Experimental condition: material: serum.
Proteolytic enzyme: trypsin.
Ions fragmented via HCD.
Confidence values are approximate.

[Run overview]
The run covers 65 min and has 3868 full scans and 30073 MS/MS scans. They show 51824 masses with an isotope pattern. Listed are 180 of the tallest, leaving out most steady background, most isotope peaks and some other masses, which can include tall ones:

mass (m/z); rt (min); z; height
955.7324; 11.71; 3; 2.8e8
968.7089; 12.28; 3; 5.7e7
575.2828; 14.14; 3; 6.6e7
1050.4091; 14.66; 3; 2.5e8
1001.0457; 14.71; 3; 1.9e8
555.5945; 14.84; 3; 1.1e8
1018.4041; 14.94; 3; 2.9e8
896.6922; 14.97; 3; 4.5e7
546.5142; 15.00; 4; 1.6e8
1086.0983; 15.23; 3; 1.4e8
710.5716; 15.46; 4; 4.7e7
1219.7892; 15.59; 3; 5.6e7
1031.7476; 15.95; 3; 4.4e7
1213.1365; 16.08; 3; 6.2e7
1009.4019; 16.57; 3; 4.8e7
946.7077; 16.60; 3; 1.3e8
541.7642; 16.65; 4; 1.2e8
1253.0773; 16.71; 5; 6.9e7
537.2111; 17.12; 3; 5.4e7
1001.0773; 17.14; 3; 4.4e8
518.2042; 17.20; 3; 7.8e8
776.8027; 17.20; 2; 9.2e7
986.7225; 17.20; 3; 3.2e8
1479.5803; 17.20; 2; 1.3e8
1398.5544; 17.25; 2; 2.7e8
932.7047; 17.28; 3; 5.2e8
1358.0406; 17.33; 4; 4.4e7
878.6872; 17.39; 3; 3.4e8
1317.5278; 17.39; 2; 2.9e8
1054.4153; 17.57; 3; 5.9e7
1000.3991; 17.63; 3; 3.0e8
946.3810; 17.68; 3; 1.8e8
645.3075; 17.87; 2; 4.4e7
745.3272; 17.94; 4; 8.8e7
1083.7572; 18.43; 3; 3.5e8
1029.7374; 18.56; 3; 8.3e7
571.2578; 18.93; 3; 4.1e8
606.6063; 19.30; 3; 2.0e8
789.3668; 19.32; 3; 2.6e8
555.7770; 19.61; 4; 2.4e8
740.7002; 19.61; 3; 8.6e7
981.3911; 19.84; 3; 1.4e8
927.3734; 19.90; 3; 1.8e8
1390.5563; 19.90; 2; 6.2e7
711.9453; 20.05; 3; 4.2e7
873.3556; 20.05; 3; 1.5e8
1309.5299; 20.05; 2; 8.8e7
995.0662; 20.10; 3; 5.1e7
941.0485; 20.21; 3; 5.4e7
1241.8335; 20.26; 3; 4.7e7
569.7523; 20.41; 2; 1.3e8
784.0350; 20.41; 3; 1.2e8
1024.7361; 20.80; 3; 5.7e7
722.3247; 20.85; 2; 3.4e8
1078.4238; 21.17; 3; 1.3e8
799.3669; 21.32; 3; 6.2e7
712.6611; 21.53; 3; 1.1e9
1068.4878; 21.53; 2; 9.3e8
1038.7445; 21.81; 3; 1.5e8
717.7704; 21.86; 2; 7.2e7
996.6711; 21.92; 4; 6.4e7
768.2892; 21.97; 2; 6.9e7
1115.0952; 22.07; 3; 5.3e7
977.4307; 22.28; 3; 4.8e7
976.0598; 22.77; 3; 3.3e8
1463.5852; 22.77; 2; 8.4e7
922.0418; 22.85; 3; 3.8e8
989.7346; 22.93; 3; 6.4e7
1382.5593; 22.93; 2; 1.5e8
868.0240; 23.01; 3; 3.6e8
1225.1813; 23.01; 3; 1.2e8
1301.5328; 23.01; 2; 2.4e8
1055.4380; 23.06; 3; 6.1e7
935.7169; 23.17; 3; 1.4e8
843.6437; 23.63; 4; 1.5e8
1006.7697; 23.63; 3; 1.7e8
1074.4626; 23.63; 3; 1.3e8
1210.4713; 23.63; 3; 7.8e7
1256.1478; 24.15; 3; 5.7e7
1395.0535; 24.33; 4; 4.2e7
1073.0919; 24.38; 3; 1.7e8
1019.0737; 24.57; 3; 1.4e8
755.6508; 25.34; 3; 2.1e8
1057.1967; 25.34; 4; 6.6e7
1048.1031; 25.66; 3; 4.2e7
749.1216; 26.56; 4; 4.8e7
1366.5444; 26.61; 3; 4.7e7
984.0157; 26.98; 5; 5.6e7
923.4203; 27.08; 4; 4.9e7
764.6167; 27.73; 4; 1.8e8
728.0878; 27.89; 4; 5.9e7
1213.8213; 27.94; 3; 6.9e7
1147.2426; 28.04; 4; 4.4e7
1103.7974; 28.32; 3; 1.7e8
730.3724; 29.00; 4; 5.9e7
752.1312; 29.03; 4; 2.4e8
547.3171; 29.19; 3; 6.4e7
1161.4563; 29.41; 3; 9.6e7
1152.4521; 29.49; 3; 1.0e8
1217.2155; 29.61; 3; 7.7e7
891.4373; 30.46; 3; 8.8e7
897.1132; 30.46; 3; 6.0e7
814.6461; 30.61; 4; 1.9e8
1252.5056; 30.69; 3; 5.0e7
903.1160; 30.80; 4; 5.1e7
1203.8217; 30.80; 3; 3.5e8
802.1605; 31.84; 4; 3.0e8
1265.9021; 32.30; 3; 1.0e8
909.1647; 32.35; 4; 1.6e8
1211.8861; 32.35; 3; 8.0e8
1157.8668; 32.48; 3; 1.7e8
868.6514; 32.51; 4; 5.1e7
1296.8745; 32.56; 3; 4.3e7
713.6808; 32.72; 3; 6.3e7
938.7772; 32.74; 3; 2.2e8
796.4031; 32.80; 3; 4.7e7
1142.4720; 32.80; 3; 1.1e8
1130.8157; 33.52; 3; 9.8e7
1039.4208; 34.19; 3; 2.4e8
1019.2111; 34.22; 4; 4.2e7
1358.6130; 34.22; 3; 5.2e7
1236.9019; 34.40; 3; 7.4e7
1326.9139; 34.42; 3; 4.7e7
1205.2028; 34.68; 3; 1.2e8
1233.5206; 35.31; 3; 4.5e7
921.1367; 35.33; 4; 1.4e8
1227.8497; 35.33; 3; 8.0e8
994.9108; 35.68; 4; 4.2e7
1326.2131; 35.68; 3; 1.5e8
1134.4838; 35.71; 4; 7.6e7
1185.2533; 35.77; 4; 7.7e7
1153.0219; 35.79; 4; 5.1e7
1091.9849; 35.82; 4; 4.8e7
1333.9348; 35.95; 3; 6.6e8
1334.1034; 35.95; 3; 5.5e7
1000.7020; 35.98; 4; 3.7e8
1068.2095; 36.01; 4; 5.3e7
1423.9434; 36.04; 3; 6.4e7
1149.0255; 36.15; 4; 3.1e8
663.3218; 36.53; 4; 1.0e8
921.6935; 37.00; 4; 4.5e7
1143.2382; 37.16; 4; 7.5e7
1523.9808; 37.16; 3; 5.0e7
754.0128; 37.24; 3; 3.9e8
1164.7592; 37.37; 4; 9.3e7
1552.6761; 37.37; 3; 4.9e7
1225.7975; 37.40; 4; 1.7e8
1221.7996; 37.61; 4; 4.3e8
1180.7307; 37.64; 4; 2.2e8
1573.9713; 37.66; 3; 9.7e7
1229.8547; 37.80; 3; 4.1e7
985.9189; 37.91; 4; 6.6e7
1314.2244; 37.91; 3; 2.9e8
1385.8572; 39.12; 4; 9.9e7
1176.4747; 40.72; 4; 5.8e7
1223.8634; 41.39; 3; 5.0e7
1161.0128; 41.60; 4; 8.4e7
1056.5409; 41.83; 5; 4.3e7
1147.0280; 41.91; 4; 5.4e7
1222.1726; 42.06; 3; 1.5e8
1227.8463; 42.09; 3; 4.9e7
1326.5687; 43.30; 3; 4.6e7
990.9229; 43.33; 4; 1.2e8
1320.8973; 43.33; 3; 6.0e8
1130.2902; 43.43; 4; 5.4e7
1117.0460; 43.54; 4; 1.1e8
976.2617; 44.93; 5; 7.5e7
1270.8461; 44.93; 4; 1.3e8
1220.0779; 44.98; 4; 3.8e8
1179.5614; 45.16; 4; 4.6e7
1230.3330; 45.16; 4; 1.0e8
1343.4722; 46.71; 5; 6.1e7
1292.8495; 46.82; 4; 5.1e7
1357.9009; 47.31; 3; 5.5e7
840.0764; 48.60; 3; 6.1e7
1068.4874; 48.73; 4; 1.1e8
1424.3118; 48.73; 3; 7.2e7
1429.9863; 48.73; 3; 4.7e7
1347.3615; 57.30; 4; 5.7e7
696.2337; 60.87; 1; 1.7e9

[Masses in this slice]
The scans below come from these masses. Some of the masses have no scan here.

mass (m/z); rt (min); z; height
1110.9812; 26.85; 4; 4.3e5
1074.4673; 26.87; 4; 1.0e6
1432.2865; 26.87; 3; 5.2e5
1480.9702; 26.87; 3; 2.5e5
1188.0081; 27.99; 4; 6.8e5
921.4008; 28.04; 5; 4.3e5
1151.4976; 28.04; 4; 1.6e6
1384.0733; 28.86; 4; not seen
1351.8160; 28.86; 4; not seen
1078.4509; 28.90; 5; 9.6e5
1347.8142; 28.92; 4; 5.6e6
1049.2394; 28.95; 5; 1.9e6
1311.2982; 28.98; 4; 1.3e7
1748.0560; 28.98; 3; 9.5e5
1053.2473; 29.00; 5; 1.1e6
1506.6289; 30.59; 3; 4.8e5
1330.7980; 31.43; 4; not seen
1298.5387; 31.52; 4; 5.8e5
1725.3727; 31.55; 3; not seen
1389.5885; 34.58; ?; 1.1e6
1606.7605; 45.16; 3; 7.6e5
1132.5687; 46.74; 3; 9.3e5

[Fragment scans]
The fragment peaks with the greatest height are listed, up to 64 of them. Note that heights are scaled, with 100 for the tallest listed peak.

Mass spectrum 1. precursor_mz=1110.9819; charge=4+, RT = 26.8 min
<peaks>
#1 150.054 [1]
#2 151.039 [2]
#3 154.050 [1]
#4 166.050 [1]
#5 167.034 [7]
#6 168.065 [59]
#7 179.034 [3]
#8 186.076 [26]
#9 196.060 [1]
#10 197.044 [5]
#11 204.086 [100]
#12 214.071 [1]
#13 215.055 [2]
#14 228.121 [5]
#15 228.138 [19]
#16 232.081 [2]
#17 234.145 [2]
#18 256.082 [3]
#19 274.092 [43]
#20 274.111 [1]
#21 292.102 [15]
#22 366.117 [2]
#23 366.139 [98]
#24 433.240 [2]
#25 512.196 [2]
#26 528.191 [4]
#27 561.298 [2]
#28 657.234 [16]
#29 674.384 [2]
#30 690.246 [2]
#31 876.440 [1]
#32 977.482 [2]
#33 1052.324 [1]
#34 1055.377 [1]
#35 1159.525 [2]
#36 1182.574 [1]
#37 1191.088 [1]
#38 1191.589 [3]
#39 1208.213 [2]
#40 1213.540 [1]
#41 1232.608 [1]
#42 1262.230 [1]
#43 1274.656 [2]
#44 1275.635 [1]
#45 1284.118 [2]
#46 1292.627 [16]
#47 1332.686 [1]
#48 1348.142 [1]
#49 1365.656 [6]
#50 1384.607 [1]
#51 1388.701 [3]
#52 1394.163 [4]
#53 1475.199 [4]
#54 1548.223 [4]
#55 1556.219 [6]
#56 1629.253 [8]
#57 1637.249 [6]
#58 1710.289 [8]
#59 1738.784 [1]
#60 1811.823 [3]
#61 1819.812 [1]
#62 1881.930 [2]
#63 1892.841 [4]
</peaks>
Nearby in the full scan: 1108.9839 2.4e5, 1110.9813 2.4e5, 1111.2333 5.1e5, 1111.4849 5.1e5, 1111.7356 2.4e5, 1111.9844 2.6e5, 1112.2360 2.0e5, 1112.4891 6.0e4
Labelled peaks: 168.07 is HexNAc-2H2O oxonium | 186.08 is HexNAc-H2O oxonium | 204.09 is HexNAc oxonium | 234.15 is y2 | 274.09 is NeuAc-H2O oxonium | 292.10 is NeuAc oxonium | 366.14 is HexHexNAc oxonium | 433.24 is y4 | 512.20 is HexHexNAcFuc oxonium | 528.19 is Hex2HexNAc oxonium | 561.30 is y5 | 657.23 is HexHexNAcNeuAc oxonium | 674.38 is y6 | 876.44 is y8 | 977.48 is y9 | 1191.09 is Y0^2 | 1191.59 is Y0^2 13C | 1274.66 is y12 | 1292.63 is Y1^2 | 1365.66 is Y1+Fuc^2 | 1388.70 is y14 | 1394.16 is Y2^2 | 1475.20 is Y3^2 | 1556.22 is Y4^2 | 1637.25 is Y5^2 | 1881.93 is y18
Match: NN(+2059.73)ATVHEQVGGPSLTSDLQAQSK
How sure: 90%

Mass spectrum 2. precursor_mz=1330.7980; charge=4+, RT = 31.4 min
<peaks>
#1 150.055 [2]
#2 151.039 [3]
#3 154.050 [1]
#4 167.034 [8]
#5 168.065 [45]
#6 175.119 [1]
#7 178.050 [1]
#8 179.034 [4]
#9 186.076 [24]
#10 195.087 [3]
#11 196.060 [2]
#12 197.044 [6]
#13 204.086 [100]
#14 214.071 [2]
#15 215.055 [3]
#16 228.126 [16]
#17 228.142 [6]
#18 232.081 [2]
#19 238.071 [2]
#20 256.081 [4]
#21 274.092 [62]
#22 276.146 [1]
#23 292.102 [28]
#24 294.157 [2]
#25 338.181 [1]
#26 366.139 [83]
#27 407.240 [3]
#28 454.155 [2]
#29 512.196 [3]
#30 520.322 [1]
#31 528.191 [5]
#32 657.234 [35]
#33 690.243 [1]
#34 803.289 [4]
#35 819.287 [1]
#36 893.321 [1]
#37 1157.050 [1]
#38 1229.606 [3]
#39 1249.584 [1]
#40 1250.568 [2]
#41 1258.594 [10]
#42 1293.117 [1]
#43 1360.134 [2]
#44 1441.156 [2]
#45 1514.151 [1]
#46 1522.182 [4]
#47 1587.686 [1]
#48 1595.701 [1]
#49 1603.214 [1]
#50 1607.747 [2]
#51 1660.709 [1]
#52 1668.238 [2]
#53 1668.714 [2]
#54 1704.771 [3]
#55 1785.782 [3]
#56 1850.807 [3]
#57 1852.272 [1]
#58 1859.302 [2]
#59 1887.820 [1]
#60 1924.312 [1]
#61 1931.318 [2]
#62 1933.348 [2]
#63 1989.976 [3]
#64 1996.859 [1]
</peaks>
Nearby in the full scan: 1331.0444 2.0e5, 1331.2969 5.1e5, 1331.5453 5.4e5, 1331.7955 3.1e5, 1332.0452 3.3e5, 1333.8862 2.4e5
Labelled peaks: 168.07 is HexNAc-2H2O oxonium | 175.12 is y1 | 186.08 is HexNAc-H2O oxonium | 195.09 is b2 | 204.09 is HexNAc oxonium | 274.09 is NeuAc-H2O oxonium | 276.15 is b3-H2O | 292.10 is NeuAc oxonium | 294.16 is b3 | 338.18 is y2 | 366.14 is HexHexNAc oxonium | 407.24 is b4 | 512.20 is HexHexNAcFuc oxonium | 520.32 is b5 | 528.19 is Hex2HexNAc oxonium | 657.23 is HexHexNAcNeuAc oxonium | 1157.05 is Y0^2 | 1258.59 is Y1^2 | 1360.13 is Y2^2 | 1441.16 is Y3^2 | 1522.18 is Y4^2 | 1603.21 is Y5^2
Match: HGVIISSTVDTYEN(+3007.06)GSSVEYR
How sure: 90%

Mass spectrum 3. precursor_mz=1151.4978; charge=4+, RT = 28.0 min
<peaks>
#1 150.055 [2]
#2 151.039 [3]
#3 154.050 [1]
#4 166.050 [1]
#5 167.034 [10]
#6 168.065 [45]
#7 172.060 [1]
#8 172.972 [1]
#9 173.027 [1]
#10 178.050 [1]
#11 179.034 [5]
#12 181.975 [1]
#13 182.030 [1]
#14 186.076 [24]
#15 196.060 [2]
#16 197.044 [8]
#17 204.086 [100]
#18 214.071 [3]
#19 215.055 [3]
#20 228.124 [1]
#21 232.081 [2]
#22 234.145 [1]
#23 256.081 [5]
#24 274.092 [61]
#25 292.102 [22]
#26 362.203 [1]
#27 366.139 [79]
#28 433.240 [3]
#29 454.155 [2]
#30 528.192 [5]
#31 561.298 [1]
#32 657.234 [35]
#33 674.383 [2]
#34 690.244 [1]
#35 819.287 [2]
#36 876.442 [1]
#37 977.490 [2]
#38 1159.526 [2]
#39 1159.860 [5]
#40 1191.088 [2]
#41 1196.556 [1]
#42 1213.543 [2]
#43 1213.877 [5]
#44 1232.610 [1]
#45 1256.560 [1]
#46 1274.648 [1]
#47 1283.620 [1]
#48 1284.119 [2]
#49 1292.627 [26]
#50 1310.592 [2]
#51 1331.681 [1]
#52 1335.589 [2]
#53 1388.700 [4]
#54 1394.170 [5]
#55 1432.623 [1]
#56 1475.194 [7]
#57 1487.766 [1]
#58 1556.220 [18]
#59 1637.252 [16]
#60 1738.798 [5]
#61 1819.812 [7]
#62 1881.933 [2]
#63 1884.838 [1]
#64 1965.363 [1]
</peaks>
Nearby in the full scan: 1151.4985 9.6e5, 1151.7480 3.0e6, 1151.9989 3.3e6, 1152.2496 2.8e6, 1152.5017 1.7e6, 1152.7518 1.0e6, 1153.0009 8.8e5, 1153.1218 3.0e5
Labelled peaks: 168.07 is HexNAc-2H2O oxonium | 186.08 is HexNAc-H2O oxonium | 204.09 is HexNAc oxonium | 234.15 is y2 | 274.09 is NeuAc-H2O oxonium | 292.10 is NeuAc oxonium | 362.20 is y3 | 366.14 is HexHexNAc oxonium | 433.24 is y4 | 528.19 is Hex2HexNAc oxonium | 561.30 is y5 | 657.23 is HexHexNAcNeuAc oxonium | 674.38 is y6 | 876.44 is y8 | 977.49 is y9 | 1191.09 is Y0^2 | 1274.65 is y12 | 1292.63 is Y1^2 | 1331.68 is y13 | 1388.70 is y14 | 1394.17 is Y2^2 | 1475.19 is Y3^2 | 1487.77 is y15 | 1556.22 is Y4^2 | 1637.25 is Y5^2 | 1881.93 is y18
Match: NNATVHEQVGGPSLTSDLQAQSK carrying about 2222 Da of N-glycan of unsettled composition
How sure: 90%

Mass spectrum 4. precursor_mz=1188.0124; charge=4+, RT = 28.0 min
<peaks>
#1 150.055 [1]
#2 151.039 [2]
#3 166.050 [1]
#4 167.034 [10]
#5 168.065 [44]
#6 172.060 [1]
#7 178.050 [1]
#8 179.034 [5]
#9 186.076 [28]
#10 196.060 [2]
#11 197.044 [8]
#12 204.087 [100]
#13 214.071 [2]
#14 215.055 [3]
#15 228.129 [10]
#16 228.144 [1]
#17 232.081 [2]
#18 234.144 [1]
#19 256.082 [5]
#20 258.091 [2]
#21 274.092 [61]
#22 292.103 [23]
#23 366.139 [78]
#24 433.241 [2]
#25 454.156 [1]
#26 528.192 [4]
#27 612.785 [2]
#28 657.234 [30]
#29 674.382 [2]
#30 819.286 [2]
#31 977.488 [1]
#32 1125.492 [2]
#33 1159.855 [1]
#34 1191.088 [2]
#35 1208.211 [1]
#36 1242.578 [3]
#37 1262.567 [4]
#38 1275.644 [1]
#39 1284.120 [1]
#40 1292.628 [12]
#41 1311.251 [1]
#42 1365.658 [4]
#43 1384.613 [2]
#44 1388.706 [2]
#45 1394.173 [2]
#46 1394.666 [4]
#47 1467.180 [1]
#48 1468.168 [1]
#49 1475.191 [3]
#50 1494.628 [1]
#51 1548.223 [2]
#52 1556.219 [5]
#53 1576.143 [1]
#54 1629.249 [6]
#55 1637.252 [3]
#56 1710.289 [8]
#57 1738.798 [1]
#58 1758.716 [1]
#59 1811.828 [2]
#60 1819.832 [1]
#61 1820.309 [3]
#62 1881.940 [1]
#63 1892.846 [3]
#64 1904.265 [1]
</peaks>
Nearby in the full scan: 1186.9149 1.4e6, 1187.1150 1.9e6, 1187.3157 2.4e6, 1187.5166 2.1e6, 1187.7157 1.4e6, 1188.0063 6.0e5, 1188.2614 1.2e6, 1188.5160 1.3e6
Labelled peaks: 168.07 is HexNAc-2H2O oxonium | 186.08 is HexNAc-H2O oxonium | 204.09 is HexNAc oxonium | 234.14 is y2 | 274.09 is NeuAc-H2O oxonium | 292.10 is NeuAc oxonium | 366.14 is HexHexNAc oxonium | 433.24 is y4 | 528.19 is Hex2HexNAc oxonium | 657.23 is HexHexNAcNeuAc oxonium | 674.38 is y6 | 977.49 is y9 | 1191.09 is Y0^2 | 1292.63 is Y1^2 | 1365.66 is Y1+Fuc^2 | 1388.71 is y14 | 1394.17 is Y2^2 | 1394.67 is Y2^2 13C | 1475.19 is Y3^2 | 1556.22 is Y4^2 | 1637.25 is Y5^2 | 1881.94 is y18
Match: NNATVHEQVGGPSLTSDLQAQSK with an N-glycan of about 2368 Da, composition not settled
How sure: 90%

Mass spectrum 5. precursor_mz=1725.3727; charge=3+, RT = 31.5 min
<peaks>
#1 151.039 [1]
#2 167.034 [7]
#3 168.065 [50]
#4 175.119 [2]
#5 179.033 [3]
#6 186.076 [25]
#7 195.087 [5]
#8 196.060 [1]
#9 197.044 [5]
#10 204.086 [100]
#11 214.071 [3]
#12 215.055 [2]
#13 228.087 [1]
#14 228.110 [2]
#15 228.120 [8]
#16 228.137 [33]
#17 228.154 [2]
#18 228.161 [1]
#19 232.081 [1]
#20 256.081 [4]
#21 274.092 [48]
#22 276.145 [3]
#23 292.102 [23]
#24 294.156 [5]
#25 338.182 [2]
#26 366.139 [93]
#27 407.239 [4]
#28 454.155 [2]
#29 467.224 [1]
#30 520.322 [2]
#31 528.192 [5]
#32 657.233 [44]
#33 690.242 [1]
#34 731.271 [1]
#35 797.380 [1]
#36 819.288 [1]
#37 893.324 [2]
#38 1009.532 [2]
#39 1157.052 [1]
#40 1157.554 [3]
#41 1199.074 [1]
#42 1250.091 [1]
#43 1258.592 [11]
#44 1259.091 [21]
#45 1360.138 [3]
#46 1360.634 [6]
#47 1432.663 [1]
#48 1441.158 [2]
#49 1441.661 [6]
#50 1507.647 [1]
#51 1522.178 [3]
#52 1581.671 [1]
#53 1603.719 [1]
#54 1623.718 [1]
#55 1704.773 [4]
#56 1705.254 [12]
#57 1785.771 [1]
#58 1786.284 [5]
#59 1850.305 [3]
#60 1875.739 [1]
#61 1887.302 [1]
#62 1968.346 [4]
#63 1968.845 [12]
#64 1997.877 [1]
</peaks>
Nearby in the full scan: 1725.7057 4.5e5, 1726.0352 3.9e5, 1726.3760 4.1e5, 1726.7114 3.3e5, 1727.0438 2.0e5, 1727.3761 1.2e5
Labelled peaks: 168.07 is HexNAc-2H2O oxonium | 175.12 is y1 | 186.08 is HexNAc-H2O oxonium | 195.09 is b2 | 204.09 is HexNAc oxonium | 274.09 is NeuAc-H2O oxonium | 276.15 is b3-H2O | 292.10 is NeuAc oxonium | 294.16 is b3 | 338.18 is y2 | 366.14 is HexHexNAc oxonium | 407.24 is b4 | 467.22 is y3 | 520.32 is b5 | 528.19 is Hex2HexNAc oxonium | 657.23 is HexHexNAcNeuAc oxonium | 797.38 is y7 | 1009.53 is b10 | 1157.05 is Y0^2 | 1157.55 is Y0^2 13C | 1258.59 is Y1^2 | 1259.09 is Y1^2 13C | 1360.14 is Y2^2 | 1360.63 is Y2^2 13C | 1441.16 is Y3^2 | 1441.66 is Y3^2 13C | 1522.18 is Y4^2
Match: HGVIISSTVDTYEN(+2861.00)GSSVEYR
How sure: 90%

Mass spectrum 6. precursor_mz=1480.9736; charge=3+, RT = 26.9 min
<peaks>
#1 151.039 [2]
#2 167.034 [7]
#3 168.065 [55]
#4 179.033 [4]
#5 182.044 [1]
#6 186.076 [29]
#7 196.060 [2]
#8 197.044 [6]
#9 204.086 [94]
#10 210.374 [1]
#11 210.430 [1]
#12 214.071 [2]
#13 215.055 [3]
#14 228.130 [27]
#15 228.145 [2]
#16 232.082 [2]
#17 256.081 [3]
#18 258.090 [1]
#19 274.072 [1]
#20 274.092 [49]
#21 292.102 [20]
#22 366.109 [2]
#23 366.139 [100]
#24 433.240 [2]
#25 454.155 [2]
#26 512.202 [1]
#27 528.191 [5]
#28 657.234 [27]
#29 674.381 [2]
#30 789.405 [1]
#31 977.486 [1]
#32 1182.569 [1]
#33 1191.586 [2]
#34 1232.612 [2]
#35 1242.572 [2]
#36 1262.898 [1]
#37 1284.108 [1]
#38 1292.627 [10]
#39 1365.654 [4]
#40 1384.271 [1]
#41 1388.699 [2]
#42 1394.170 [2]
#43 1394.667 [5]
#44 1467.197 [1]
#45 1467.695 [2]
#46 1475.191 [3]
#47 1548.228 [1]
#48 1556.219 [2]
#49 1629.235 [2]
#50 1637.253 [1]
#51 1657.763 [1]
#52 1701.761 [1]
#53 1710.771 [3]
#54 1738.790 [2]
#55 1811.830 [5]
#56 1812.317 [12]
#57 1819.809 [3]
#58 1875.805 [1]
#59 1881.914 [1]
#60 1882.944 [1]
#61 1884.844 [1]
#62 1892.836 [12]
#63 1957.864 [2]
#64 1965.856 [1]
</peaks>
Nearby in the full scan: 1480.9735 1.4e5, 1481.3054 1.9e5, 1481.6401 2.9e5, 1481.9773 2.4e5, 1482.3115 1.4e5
Labelled peaks: 168.07 is HexNAc-2H2O oxonium | 186.08 is HexNAc-H2O oxonium | 204.09 is HexNAc oxonium | 274.09 is NeuAc-H2O oxonium | 292.10 is NeuAc oxonium | 366.14 is HexHexNAc oxonium | 433.24 is y4 | 512.20 is HexHexNAcFuc oxonium | 528.19 is Hex2HexNAc oxonium | 657.23 is HexHexNAcNeuAc oxonium | 674.38 is y6 | 789.41 is y7 | 977.49 is y9 | 1292.63 is Y1^2 | 1365.65 is Y1+Fuc^2 | 1388.70 is y14 | 1394.17 is Y2^2 | 1394.67 is Y2^2 13C | 1467.20 is Y2+Fuc^2 | 1467.70 is Y2+Fuc^2 13C | 1475.19 is Y3^2 | 1556.22 is Y4^2 | 1637.25 is Y5^2 | 1881.91 is y18
Match: NN(+2059.73)ATVHEQVGGPSLTSDLQAQSK
How sure: 90%

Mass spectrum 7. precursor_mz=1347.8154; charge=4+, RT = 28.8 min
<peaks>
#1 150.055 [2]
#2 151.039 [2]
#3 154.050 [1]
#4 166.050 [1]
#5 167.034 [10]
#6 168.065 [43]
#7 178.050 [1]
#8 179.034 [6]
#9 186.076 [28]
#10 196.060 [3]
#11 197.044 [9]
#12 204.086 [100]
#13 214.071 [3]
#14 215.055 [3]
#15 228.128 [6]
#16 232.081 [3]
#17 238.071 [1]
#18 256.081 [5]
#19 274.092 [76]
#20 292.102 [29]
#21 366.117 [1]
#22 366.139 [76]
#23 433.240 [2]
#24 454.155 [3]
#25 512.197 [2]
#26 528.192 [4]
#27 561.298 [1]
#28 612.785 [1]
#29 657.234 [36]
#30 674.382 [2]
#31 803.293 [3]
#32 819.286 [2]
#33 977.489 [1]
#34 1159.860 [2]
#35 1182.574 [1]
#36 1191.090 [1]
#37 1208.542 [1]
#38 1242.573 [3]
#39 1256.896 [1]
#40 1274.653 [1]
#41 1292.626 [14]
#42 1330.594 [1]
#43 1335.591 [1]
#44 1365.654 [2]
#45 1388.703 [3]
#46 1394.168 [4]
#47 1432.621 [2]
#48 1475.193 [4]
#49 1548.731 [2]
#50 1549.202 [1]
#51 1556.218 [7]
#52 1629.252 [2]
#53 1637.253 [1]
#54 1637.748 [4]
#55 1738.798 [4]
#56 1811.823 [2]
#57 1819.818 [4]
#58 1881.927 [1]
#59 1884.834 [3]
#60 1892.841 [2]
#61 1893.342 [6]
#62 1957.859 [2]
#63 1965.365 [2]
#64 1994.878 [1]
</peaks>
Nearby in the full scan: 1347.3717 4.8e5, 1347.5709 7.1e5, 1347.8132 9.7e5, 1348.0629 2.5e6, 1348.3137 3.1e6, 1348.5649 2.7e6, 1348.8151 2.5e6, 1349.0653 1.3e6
Labelled peaks: 168.07 is HexNAc-2H2O oxonium | 186.08 is HexNAc-H2O oxonium | 204.09 is HexNAc oxonium | 274.09 is NeuAc-H2O oxonium | 292.10 is NeuAc oxonium | 366.14 is HexHexNAc oxonium | 433.24 is y4 | 512.20 is HexHexNAcFuc oxonium | 528.19 is Hex2HexNAc oxonium | 561.30 is y5 | 657.23 is HexHexNAcNeuAc oxonium | 674.38 is y6 | 977.49 is y9 | 1191.09 is Y0^2 | 1274.65 is y12 | 1292.63 is Y1^2 | 1365.65 is Y1+Fuc^2 | 1388.70 is y14 | 1394.17 is Y2^2 | 1475.19 is Y3^2 | 1556.22 is Y4^2 | 1637.25 is Y5^2 | 1637.75 is Y5^2 13C | 1881.93 is y18
Match: NN(+3007.06)ATVHEQVGGPSLTSDLQAQSK
How sure: 90%

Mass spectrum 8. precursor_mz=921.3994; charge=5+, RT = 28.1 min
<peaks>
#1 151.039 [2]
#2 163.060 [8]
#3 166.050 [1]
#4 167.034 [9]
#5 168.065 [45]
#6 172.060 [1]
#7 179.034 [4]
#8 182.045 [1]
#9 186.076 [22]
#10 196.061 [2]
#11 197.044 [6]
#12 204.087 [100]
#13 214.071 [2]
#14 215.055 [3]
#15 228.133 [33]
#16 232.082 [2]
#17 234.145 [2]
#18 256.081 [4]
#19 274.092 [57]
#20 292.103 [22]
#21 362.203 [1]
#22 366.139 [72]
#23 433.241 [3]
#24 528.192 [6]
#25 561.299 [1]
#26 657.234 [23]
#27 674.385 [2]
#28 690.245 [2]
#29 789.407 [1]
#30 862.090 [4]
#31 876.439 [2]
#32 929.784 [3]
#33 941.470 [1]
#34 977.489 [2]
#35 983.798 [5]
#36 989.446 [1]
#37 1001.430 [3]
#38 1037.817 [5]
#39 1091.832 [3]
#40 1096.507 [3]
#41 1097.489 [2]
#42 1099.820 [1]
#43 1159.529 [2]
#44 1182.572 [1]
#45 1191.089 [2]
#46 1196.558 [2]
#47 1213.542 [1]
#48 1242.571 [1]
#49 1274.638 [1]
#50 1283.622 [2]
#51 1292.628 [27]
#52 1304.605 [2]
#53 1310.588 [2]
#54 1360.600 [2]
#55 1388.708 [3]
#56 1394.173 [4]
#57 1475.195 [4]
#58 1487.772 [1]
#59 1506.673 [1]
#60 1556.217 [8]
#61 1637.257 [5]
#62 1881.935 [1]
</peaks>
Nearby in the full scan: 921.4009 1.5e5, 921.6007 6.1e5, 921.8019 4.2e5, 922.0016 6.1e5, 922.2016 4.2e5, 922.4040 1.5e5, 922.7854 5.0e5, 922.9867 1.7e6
Labelled peaks: 168.07 is HexNAc-2H2O oxonium | 186.08 is HexNAc-H2O oxonium | 204.09 is HexNAc oxonium | 228.13 is QV internal | 234.15 is y2 | 274.09 is NeuAc-H2O oxonium | 292.10 is NeuAc oxonium | 362.20 is y3 | 366.14 is HexHexNAc oxonium | 433.24 is y4 | 528.19 is Hex2HexNAc oxonium | 561.30 is y5 | 657.23 is HexHexNAcNeuAc oxonium | 674.39 is y6 | 789.41 is y7 | 862.09 is Y1^3 | 876.44 is y8 | 929.78 is Y2^3 | 941.47 is y18^2 | 977.49 is y9 | 983.80 is Y3^3 | 1037.82 is Y4^3 | 1091.83 is Y5^3 | 1191.09 is Y0^2 | 1292.63 is Y1^2 | 1388.71 is y14 | 1394.17 is Y2^2 | 1475.20 is Y3^2 | 1487.77 is y15 | 1556.22 is Y4^2 | 1637.26 is Y5^2 | 1881.94 is y18
Match: NNATVHEQVGGPSLTSDLQAQSK, glycosylated (about 2222 Da of glycan, composition uncertain)
How sure: 90%

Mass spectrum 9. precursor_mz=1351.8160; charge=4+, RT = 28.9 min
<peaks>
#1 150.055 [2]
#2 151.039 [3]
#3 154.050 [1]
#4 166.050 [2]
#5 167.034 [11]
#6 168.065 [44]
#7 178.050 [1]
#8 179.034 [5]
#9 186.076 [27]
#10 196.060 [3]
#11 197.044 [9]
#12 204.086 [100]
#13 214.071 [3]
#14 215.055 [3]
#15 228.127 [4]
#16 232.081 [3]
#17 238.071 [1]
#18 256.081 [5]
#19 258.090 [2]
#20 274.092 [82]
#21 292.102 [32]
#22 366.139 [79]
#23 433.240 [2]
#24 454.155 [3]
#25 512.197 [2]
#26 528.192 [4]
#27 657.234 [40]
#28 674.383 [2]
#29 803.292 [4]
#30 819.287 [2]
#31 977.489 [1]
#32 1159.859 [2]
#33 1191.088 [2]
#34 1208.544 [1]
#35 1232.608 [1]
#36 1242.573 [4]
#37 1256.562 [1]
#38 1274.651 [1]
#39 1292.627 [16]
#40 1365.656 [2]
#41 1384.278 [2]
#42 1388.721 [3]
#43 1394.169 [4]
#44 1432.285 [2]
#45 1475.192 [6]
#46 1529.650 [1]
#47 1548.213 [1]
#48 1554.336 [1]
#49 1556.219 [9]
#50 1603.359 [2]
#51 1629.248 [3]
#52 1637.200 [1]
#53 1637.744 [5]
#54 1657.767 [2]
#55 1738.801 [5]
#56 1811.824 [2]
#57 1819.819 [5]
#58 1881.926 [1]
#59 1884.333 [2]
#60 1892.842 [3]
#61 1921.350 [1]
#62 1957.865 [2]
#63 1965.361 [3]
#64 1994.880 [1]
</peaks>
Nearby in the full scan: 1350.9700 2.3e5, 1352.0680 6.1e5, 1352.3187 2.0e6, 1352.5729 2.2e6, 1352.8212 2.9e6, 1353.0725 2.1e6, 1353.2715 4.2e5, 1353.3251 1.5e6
Labelled peaks: 168.07 is HexNAc-2H2O oxonium | 186.08 is HexNAc-H2O oxonium | 204.09 is HexNAc oxonium | 274.09 is NeuAc-H2O oxonium | 292.10 is NeuAc oxonium | 366.14 is HexHexNAc oxonium | 433.24 is y4 | 528.19 is Hex2HexNAc oxonium | 657.23 is HexHexNAcNeuAc oxonium | 674.38 is y6 | 977.49 is y9 | 1191.09 is Y0^2 | 1274.65 is y12 | 1292.63 is Y1^2 | 1394.17 is Y2^2 | 1475.19 is Y3^2 | 1556.22 is Y4^2 | 1881.93 is y18
Match: NNATVHEQVGGPSLTSDLQAQSK plus an N-glycan near 3023 Da; its composition is open
How sure: 90%

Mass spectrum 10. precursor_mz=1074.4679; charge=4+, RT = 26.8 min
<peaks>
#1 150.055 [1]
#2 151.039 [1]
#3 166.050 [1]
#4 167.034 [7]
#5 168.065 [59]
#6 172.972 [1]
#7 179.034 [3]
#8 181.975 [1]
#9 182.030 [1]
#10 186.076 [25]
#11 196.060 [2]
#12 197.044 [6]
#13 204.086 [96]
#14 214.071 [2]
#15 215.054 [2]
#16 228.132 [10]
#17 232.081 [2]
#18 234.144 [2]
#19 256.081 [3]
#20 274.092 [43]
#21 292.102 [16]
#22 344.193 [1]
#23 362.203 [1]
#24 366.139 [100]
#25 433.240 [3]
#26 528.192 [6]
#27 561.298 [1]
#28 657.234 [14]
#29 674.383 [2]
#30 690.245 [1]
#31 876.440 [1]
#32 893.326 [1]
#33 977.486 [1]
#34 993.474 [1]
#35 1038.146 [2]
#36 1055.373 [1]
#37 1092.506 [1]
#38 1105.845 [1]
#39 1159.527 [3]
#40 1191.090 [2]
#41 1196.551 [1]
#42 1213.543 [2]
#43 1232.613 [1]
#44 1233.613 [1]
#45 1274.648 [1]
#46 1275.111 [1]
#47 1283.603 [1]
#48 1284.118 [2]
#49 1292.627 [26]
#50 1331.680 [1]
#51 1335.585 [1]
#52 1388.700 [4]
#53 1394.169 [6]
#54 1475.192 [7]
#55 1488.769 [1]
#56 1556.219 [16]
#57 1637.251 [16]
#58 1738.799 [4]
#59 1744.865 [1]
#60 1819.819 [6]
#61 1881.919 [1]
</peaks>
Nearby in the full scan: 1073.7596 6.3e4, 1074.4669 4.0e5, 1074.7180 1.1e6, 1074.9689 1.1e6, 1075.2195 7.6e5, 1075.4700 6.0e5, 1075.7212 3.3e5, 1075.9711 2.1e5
Labelled peaks: 168.07 is HexNAc-2H2O oxonium | 186.08 is HexNAc-H2O oxonium | 204.09 is HexNAc oxonium | 228.13 is QV internal | 234.14 is y2 | 274.09 is NeuAc-H2O oxonium | 292.10 is NeuAc oxonium | 344.19 is y3-H2O | 362.20 is y3 | 366.14 is HexHexNAc oxonium | 433.24 is y4 | 528.19 is Hex2HexNAc oxonium | 561.30 is y5 | 657.23 is HexHexNAcNeuAc oxonium | 674.38 is y6 | 876.44 is y8 | 977.49 is y9 | 993.47 is b9 | 1191.09 is Y0^2 | 1274.65 is y12 | 1292.63 is Y1^2 | 1331.68 is y13 | 1388.70 is y14 | 1394.17 is Y2^2 | 1475.19 is Y3^2 | 1556.22 is Y4^2 | 1637.25 is Y5^2 | 1744.87 is y17 | 1881.92 is y18
Match: NN(+1913.68)ATVHEQVGGPSLTSDLQAQSK
How sure: 90%

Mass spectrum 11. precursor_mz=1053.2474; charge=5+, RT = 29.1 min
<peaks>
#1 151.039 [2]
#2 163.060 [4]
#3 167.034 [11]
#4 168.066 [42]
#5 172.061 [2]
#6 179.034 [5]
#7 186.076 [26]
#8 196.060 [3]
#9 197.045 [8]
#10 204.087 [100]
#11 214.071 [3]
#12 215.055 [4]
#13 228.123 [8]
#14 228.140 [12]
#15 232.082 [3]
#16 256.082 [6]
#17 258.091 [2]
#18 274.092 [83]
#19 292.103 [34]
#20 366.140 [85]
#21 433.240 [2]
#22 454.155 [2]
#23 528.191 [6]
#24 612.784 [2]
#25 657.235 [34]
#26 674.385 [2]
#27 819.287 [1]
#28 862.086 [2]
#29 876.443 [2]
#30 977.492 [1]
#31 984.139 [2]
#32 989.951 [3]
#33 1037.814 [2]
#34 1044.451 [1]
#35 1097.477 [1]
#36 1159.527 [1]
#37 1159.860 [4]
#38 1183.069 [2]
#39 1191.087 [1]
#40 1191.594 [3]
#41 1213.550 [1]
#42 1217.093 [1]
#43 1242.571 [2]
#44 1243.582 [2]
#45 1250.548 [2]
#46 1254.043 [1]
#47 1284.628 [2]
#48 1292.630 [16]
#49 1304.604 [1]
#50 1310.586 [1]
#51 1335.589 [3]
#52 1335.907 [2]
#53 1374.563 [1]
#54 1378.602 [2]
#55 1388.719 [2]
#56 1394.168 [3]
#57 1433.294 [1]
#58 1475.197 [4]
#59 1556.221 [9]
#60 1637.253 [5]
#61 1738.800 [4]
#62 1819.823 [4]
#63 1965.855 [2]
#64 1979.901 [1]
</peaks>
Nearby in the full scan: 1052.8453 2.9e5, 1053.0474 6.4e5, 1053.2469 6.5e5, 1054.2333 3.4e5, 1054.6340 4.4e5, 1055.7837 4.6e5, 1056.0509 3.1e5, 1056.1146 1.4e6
Labelled peaks: 168.07 is HexNAc-2H2O oxonium | 186.08 is HexNAc-H2O oxonium | 204.09 is HexNAc oxonium | 366.14 is HexHexNAc oxonium | 433.24 is y4 | 528.19 is Hex2HexNAc oxonium | 674.39 is y6 | 862.09 is Y1^3 | 876.44 is y8 | 977.49 is y9 | 1037.81 is Y4^3 | 1191.09 is Y0^2 | 1191.59 is Y0^2 13C | 1292.63 is Y1^2 | 1394.17 is Y2^2 | 1475.20 is Y3^2 | 1556.22 is Y4^2 | 1637.25 is Y5^2
Match: NNATVHEQVGGPSLTSDLQAQSK with an N-glycan of about 2880 Da, composition not settled, taking the precursor as the M+1 isotope peak
How sure: 90%

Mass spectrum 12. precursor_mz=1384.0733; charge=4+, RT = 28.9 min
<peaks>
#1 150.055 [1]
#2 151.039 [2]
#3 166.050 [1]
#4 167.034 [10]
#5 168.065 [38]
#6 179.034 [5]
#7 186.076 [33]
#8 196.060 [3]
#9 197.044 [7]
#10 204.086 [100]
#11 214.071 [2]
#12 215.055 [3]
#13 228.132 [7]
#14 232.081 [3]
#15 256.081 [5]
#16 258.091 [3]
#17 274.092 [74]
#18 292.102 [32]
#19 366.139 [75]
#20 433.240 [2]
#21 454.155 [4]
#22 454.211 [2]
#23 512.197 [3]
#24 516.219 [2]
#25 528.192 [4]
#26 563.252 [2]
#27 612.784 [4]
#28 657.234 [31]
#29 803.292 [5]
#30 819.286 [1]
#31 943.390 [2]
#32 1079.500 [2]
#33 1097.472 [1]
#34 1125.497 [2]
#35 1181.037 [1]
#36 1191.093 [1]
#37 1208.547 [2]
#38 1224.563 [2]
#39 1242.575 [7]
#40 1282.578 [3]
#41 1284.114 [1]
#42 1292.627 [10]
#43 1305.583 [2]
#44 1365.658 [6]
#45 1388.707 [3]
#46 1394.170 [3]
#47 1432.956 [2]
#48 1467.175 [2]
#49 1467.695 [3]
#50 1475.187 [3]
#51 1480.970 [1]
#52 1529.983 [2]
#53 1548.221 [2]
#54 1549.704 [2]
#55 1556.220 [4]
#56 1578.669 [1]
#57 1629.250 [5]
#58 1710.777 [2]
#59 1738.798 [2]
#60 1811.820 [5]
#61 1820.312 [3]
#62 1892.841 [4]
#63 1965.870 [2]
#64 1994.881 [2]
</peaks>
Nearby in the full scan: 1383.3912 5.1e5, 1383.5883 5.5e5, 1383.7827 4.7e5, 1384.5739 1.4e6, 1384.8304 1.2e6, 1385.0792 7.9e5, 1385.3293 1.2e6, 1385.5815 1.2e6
Labelled peaks: none
Match: unassigned

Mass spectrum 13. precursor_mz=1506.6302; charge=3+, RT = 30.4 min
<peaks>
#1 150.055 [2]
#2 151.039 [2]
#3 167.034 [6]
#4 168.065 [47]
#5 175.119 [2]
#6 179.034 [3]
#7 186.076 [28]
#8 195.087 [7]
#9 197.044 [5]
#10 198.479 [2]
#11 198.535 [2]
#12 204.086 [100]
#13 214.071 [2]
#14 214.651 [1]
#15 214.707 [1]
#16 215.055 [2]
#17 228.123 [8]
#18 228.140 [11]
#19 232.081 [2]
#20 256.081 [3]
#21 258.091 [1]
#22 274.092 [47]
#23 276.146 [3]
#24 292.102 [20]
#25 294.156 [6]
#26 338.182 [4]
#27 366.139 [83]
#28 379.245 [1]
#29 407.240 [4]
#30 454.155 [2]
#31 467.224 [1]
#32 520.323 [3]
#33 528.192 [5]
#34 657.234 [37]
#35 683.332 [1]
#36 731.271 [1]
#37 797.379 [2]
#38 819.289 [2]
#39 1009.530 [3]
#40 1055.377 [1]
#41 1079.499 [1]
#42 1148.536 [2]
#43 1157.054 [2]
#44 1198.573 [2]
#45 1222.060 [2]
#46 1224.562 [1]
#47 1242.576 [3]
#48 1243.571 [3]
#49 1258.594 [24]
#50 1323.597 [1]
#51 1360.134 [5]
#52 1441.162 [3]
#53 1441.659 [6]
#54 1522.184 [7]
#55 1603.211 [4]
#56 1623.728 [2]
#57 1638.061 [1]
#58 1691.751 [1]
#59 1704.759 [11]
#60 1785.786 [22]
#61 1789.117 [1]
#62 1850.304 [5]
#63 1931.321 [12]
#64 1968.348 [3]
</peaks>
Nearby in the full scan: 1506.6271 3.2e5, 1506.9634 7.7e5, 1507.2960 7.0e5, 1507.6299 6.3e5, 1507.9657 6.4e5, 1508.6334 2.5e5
Labelled peaks: 168.07 is HexNAc-2H2O oxonium | 175.12 is y1 | 186.08 is HexNAc-H2O oxonium | 195.09 is b2 | 204.09 is HexNAc oxonium | 274.09 is NeuAc-H2O oxonium | 276.15 is b3-H2O | 292.10 is NeuAc oxonium | 294.16 is b3 | 338.18 is y2 | 366.14 is HexHexNAc oxonium | 379.25 is a4 | 407.24 is b4 | 467.22 is y3 | 520.32 is b5 | 528.19 is Hex2HexNAc oxonium | 657.23 is HexHexNAcNeuAc oxonium | 797.38 is y7 | 1009.53 is b10 | 1157.05 is Y0^2 | 1258.59 is Y1^2 | 1360.13 is Y2^2 | 1441.16 is Y3^2 | 1441.66 is Y3^2 13C | 1522.18 is Y4^2 | 1603.21 is Y5^2
Match: HGVIISSTVDTYEN(+2204.77)GSSVEYR
How sure: 90%

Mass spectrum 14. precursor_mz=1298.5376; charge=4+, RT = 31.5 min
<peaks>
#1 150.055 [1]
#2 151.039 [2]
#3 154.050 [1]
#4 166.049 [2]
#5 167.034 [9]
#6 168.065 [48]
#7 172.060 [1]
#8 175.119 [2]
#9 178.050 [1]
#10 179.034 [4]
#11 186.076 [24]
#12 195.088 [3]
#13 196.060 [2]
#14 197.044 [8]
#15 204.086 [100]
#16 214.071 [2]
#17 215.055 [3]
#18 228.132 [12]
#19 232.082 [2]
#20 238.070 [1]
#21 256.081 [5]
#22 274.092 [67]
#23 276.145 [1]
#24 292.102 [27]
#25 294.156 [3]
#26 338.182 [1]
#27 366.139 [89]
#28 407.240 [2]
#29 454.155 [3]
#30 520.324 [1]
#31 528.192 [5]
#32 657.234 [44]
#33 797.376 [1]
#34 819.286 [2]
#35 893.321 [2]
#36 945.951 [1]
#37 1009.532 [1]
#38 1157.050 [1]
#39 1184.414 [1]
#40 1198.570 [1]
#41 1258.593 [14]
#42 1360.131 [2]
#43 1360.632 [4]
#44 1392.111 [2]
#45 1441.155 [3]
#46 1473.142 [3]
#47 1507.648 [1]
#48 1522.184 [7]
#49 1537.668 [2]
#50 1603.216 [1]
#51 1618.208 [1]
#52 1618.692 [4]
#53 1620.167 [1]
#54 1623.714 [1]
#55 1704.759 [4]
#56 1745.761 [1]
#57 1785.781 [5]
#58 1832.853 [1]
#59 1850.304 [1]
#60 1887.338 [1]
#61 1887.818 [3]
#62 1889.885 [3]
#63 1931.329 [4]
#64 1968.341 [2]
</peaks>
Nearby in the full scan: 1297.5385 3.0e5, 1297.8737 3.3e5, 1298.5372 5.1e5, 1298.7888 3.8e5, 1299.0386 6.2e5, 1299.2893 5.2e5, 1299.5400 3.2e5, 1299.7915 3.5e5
Labelled peaks: 168.07 is HexNAc-2H2O oxonium | 175.12 is y1 | 186.08 is HexNAc-H2O oxonium | 195.09 is b2 | 204.09 is HexNAc oxonium | 274.09 is NeuAc-H2O oxonium | 276.15 is b3-H2O | 292.10 is NeuAc oxonium | 294.16 is b3 | 338.18 is y2 | 366.14 is HexHexNAc oxonium | 407.24 is b4 | 520.32 is b5 | 528.19 is Hex2HexNAc oxonium | 657.23 is HexHexNAcNeuAc oxonium | 797.38 is y7 | 1009.53 is b10 | 1157.05 is Y0^2 | 1258.59 is Y1^2 | 1360.13 is Y2^2 | 1360.63 is Y2^2 13C | 1441.16 is Y3^2 | 1522.18 is Y4^2 | 1603.22 is Y5^2
Match: HGVIISSTVDTYENGSSVEYR, glycosylated (about 2878 Da of glycan, composition uncertain)
How sure: 90%

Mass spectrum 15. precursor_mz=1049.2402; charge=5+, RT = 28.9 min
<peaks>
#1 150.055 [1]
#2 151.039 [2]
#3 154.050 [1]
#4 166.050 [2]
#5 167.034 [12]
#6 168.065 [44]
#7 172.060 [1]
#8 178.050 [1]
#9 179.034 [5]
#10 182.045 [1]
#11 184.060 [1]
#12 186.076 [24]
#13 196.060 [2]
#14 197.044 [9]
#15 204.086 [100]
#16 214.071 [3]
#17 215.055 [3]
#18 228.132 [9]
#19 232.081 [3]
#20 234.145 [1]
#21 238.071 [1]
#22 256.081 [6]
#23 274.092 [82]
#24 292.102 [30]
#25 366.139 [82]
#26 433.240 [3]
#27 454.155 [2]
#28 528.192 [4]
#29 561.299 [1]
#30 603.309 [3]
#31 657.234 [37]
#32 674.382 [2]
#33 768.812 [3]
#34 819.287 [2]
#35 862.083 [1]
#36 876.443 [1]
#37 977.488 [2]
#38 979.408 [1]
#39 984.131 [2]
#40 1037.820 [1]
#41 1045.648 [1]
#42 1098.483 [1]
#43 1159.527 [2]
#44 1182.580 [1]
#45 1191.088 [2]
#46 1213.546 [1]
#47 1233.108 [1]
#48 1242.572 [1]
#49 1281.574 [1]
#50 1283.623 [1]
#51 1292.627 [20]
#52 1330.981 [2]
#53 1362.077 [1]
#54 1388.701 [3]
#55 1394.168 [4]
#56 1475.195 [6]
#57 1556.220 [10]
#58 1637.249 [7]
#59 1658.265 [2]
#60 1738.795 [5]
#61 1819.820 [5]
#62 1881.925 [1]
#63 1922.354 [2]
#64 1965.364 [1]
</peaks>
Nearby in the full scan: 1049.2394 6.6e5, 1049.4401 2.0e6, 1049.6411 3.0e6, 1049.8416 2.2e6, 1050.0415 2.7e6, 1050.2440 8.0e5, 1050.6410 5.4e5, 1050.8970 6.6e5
Labelled peaks: 168.07 is HexNAc-2H2O oxonium | 186.08 is HexNAc-H2O oxonium | 204.09 is HexNAc oxonium | 228.13 is QV internal | 234.15 is y2 | 274.09 is NeuAc-H2O oxonium | 292.10 is NeuAc oxonium | 366.14 is HexHexNAc oxonium | 433.24 is y4 | 528.19 is Hex2HexNAc oxonium | 561.30 is y5 | 657.23 is HexHexNAcNeuAc oxonium | 674.38 is y6 | 862.08 is Y1^3 | 876.44 is y8 | 977.49 is y9 | 1037.82 is Y4^3 | 1191.09 is Y0^2 | 1292.63 is Y1^2 | 1388.70 is y14 | 1394.17 is Y2^2 | 1475.20 is Y3^2 | 1556.22 is Y4^2 | 1637.25 is Y5^2 | 1881.93 is y18
Match: NN(+2861.00)ATVHEQVGGPSLTSDLQAQSK
How sure: 90%

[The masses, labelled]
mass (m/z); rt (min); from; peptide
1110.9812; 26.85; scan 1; NN(+2059.73)ATVHEQVGGPSLTSDLQAQSK
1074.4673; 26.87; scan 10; NN(+1913.68)ATVHEQVGGPSLTSDLQAQSK
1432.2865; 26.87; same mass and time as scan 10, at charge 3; NN(+1913.68)ATVHEQVGGPSLTSDLQAQSK
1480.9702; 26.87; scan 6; NN(+2059.73)ATVHEQVGGPSLTSDLQAQSK
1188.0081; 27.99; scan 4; NNATVHEQVGGPSLTSDLQAQSK plus an N-glycan near 2368 Da; its composition is open
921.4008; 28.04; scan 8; NNATVHEQVGGPSLTSDLQAQSK plus an N-glycan near 2222 Da; its composition is open
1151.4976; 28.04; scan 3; NNATVHEQVGGPSLTSDLQAQSK plus an N-glycan near 2222 Da; its composition is open
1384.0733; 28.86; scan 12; unknown
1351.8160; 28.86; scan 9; NNATVHEQVGGPSLTSDLQAQSK with an N-glycan of about 3023 Da, composition not settled
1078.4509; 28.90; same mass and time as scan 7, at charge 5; NN(+3007.06)ATVHEQVGGPSLTSDLQAQSK
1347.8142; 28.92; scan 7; NN(+3007.06)ATVHEQVGGPSLTSDLQAQSK
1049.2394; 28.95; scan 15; NN(+2861.00)ATVHEQVGGPSLTSDLQAQSK
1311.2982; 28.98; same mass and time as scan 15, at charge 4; NN(+2861.00)ATVHEQVGGPSLTSDLQAQSK
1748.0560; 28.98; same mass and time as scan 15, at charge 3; NN(+2861.00)ATVHEQVGGPSLTSDLQAQSK
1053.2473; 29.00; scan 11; NNATVHEQVGGPSLTSDLQAQSK carrying about 2880 Da of N-glycan of unsettled composition, taking the precursor as the M+1 isotope peak
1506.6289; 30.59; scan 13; HGVIISSTVDTYEN(+2204.77)GSSVEYR
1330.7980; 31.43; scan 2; HGVIISSTVDTYEN(+3007.06)GSSVEYR
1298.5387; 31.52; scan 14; HGVIISSTVDTYENGSSVEYR with an N-glycan of about 2878 Da, composition not settled
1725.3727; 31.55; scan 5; HGVIISSTVDTYEN(+2861.00)GSSVEYR
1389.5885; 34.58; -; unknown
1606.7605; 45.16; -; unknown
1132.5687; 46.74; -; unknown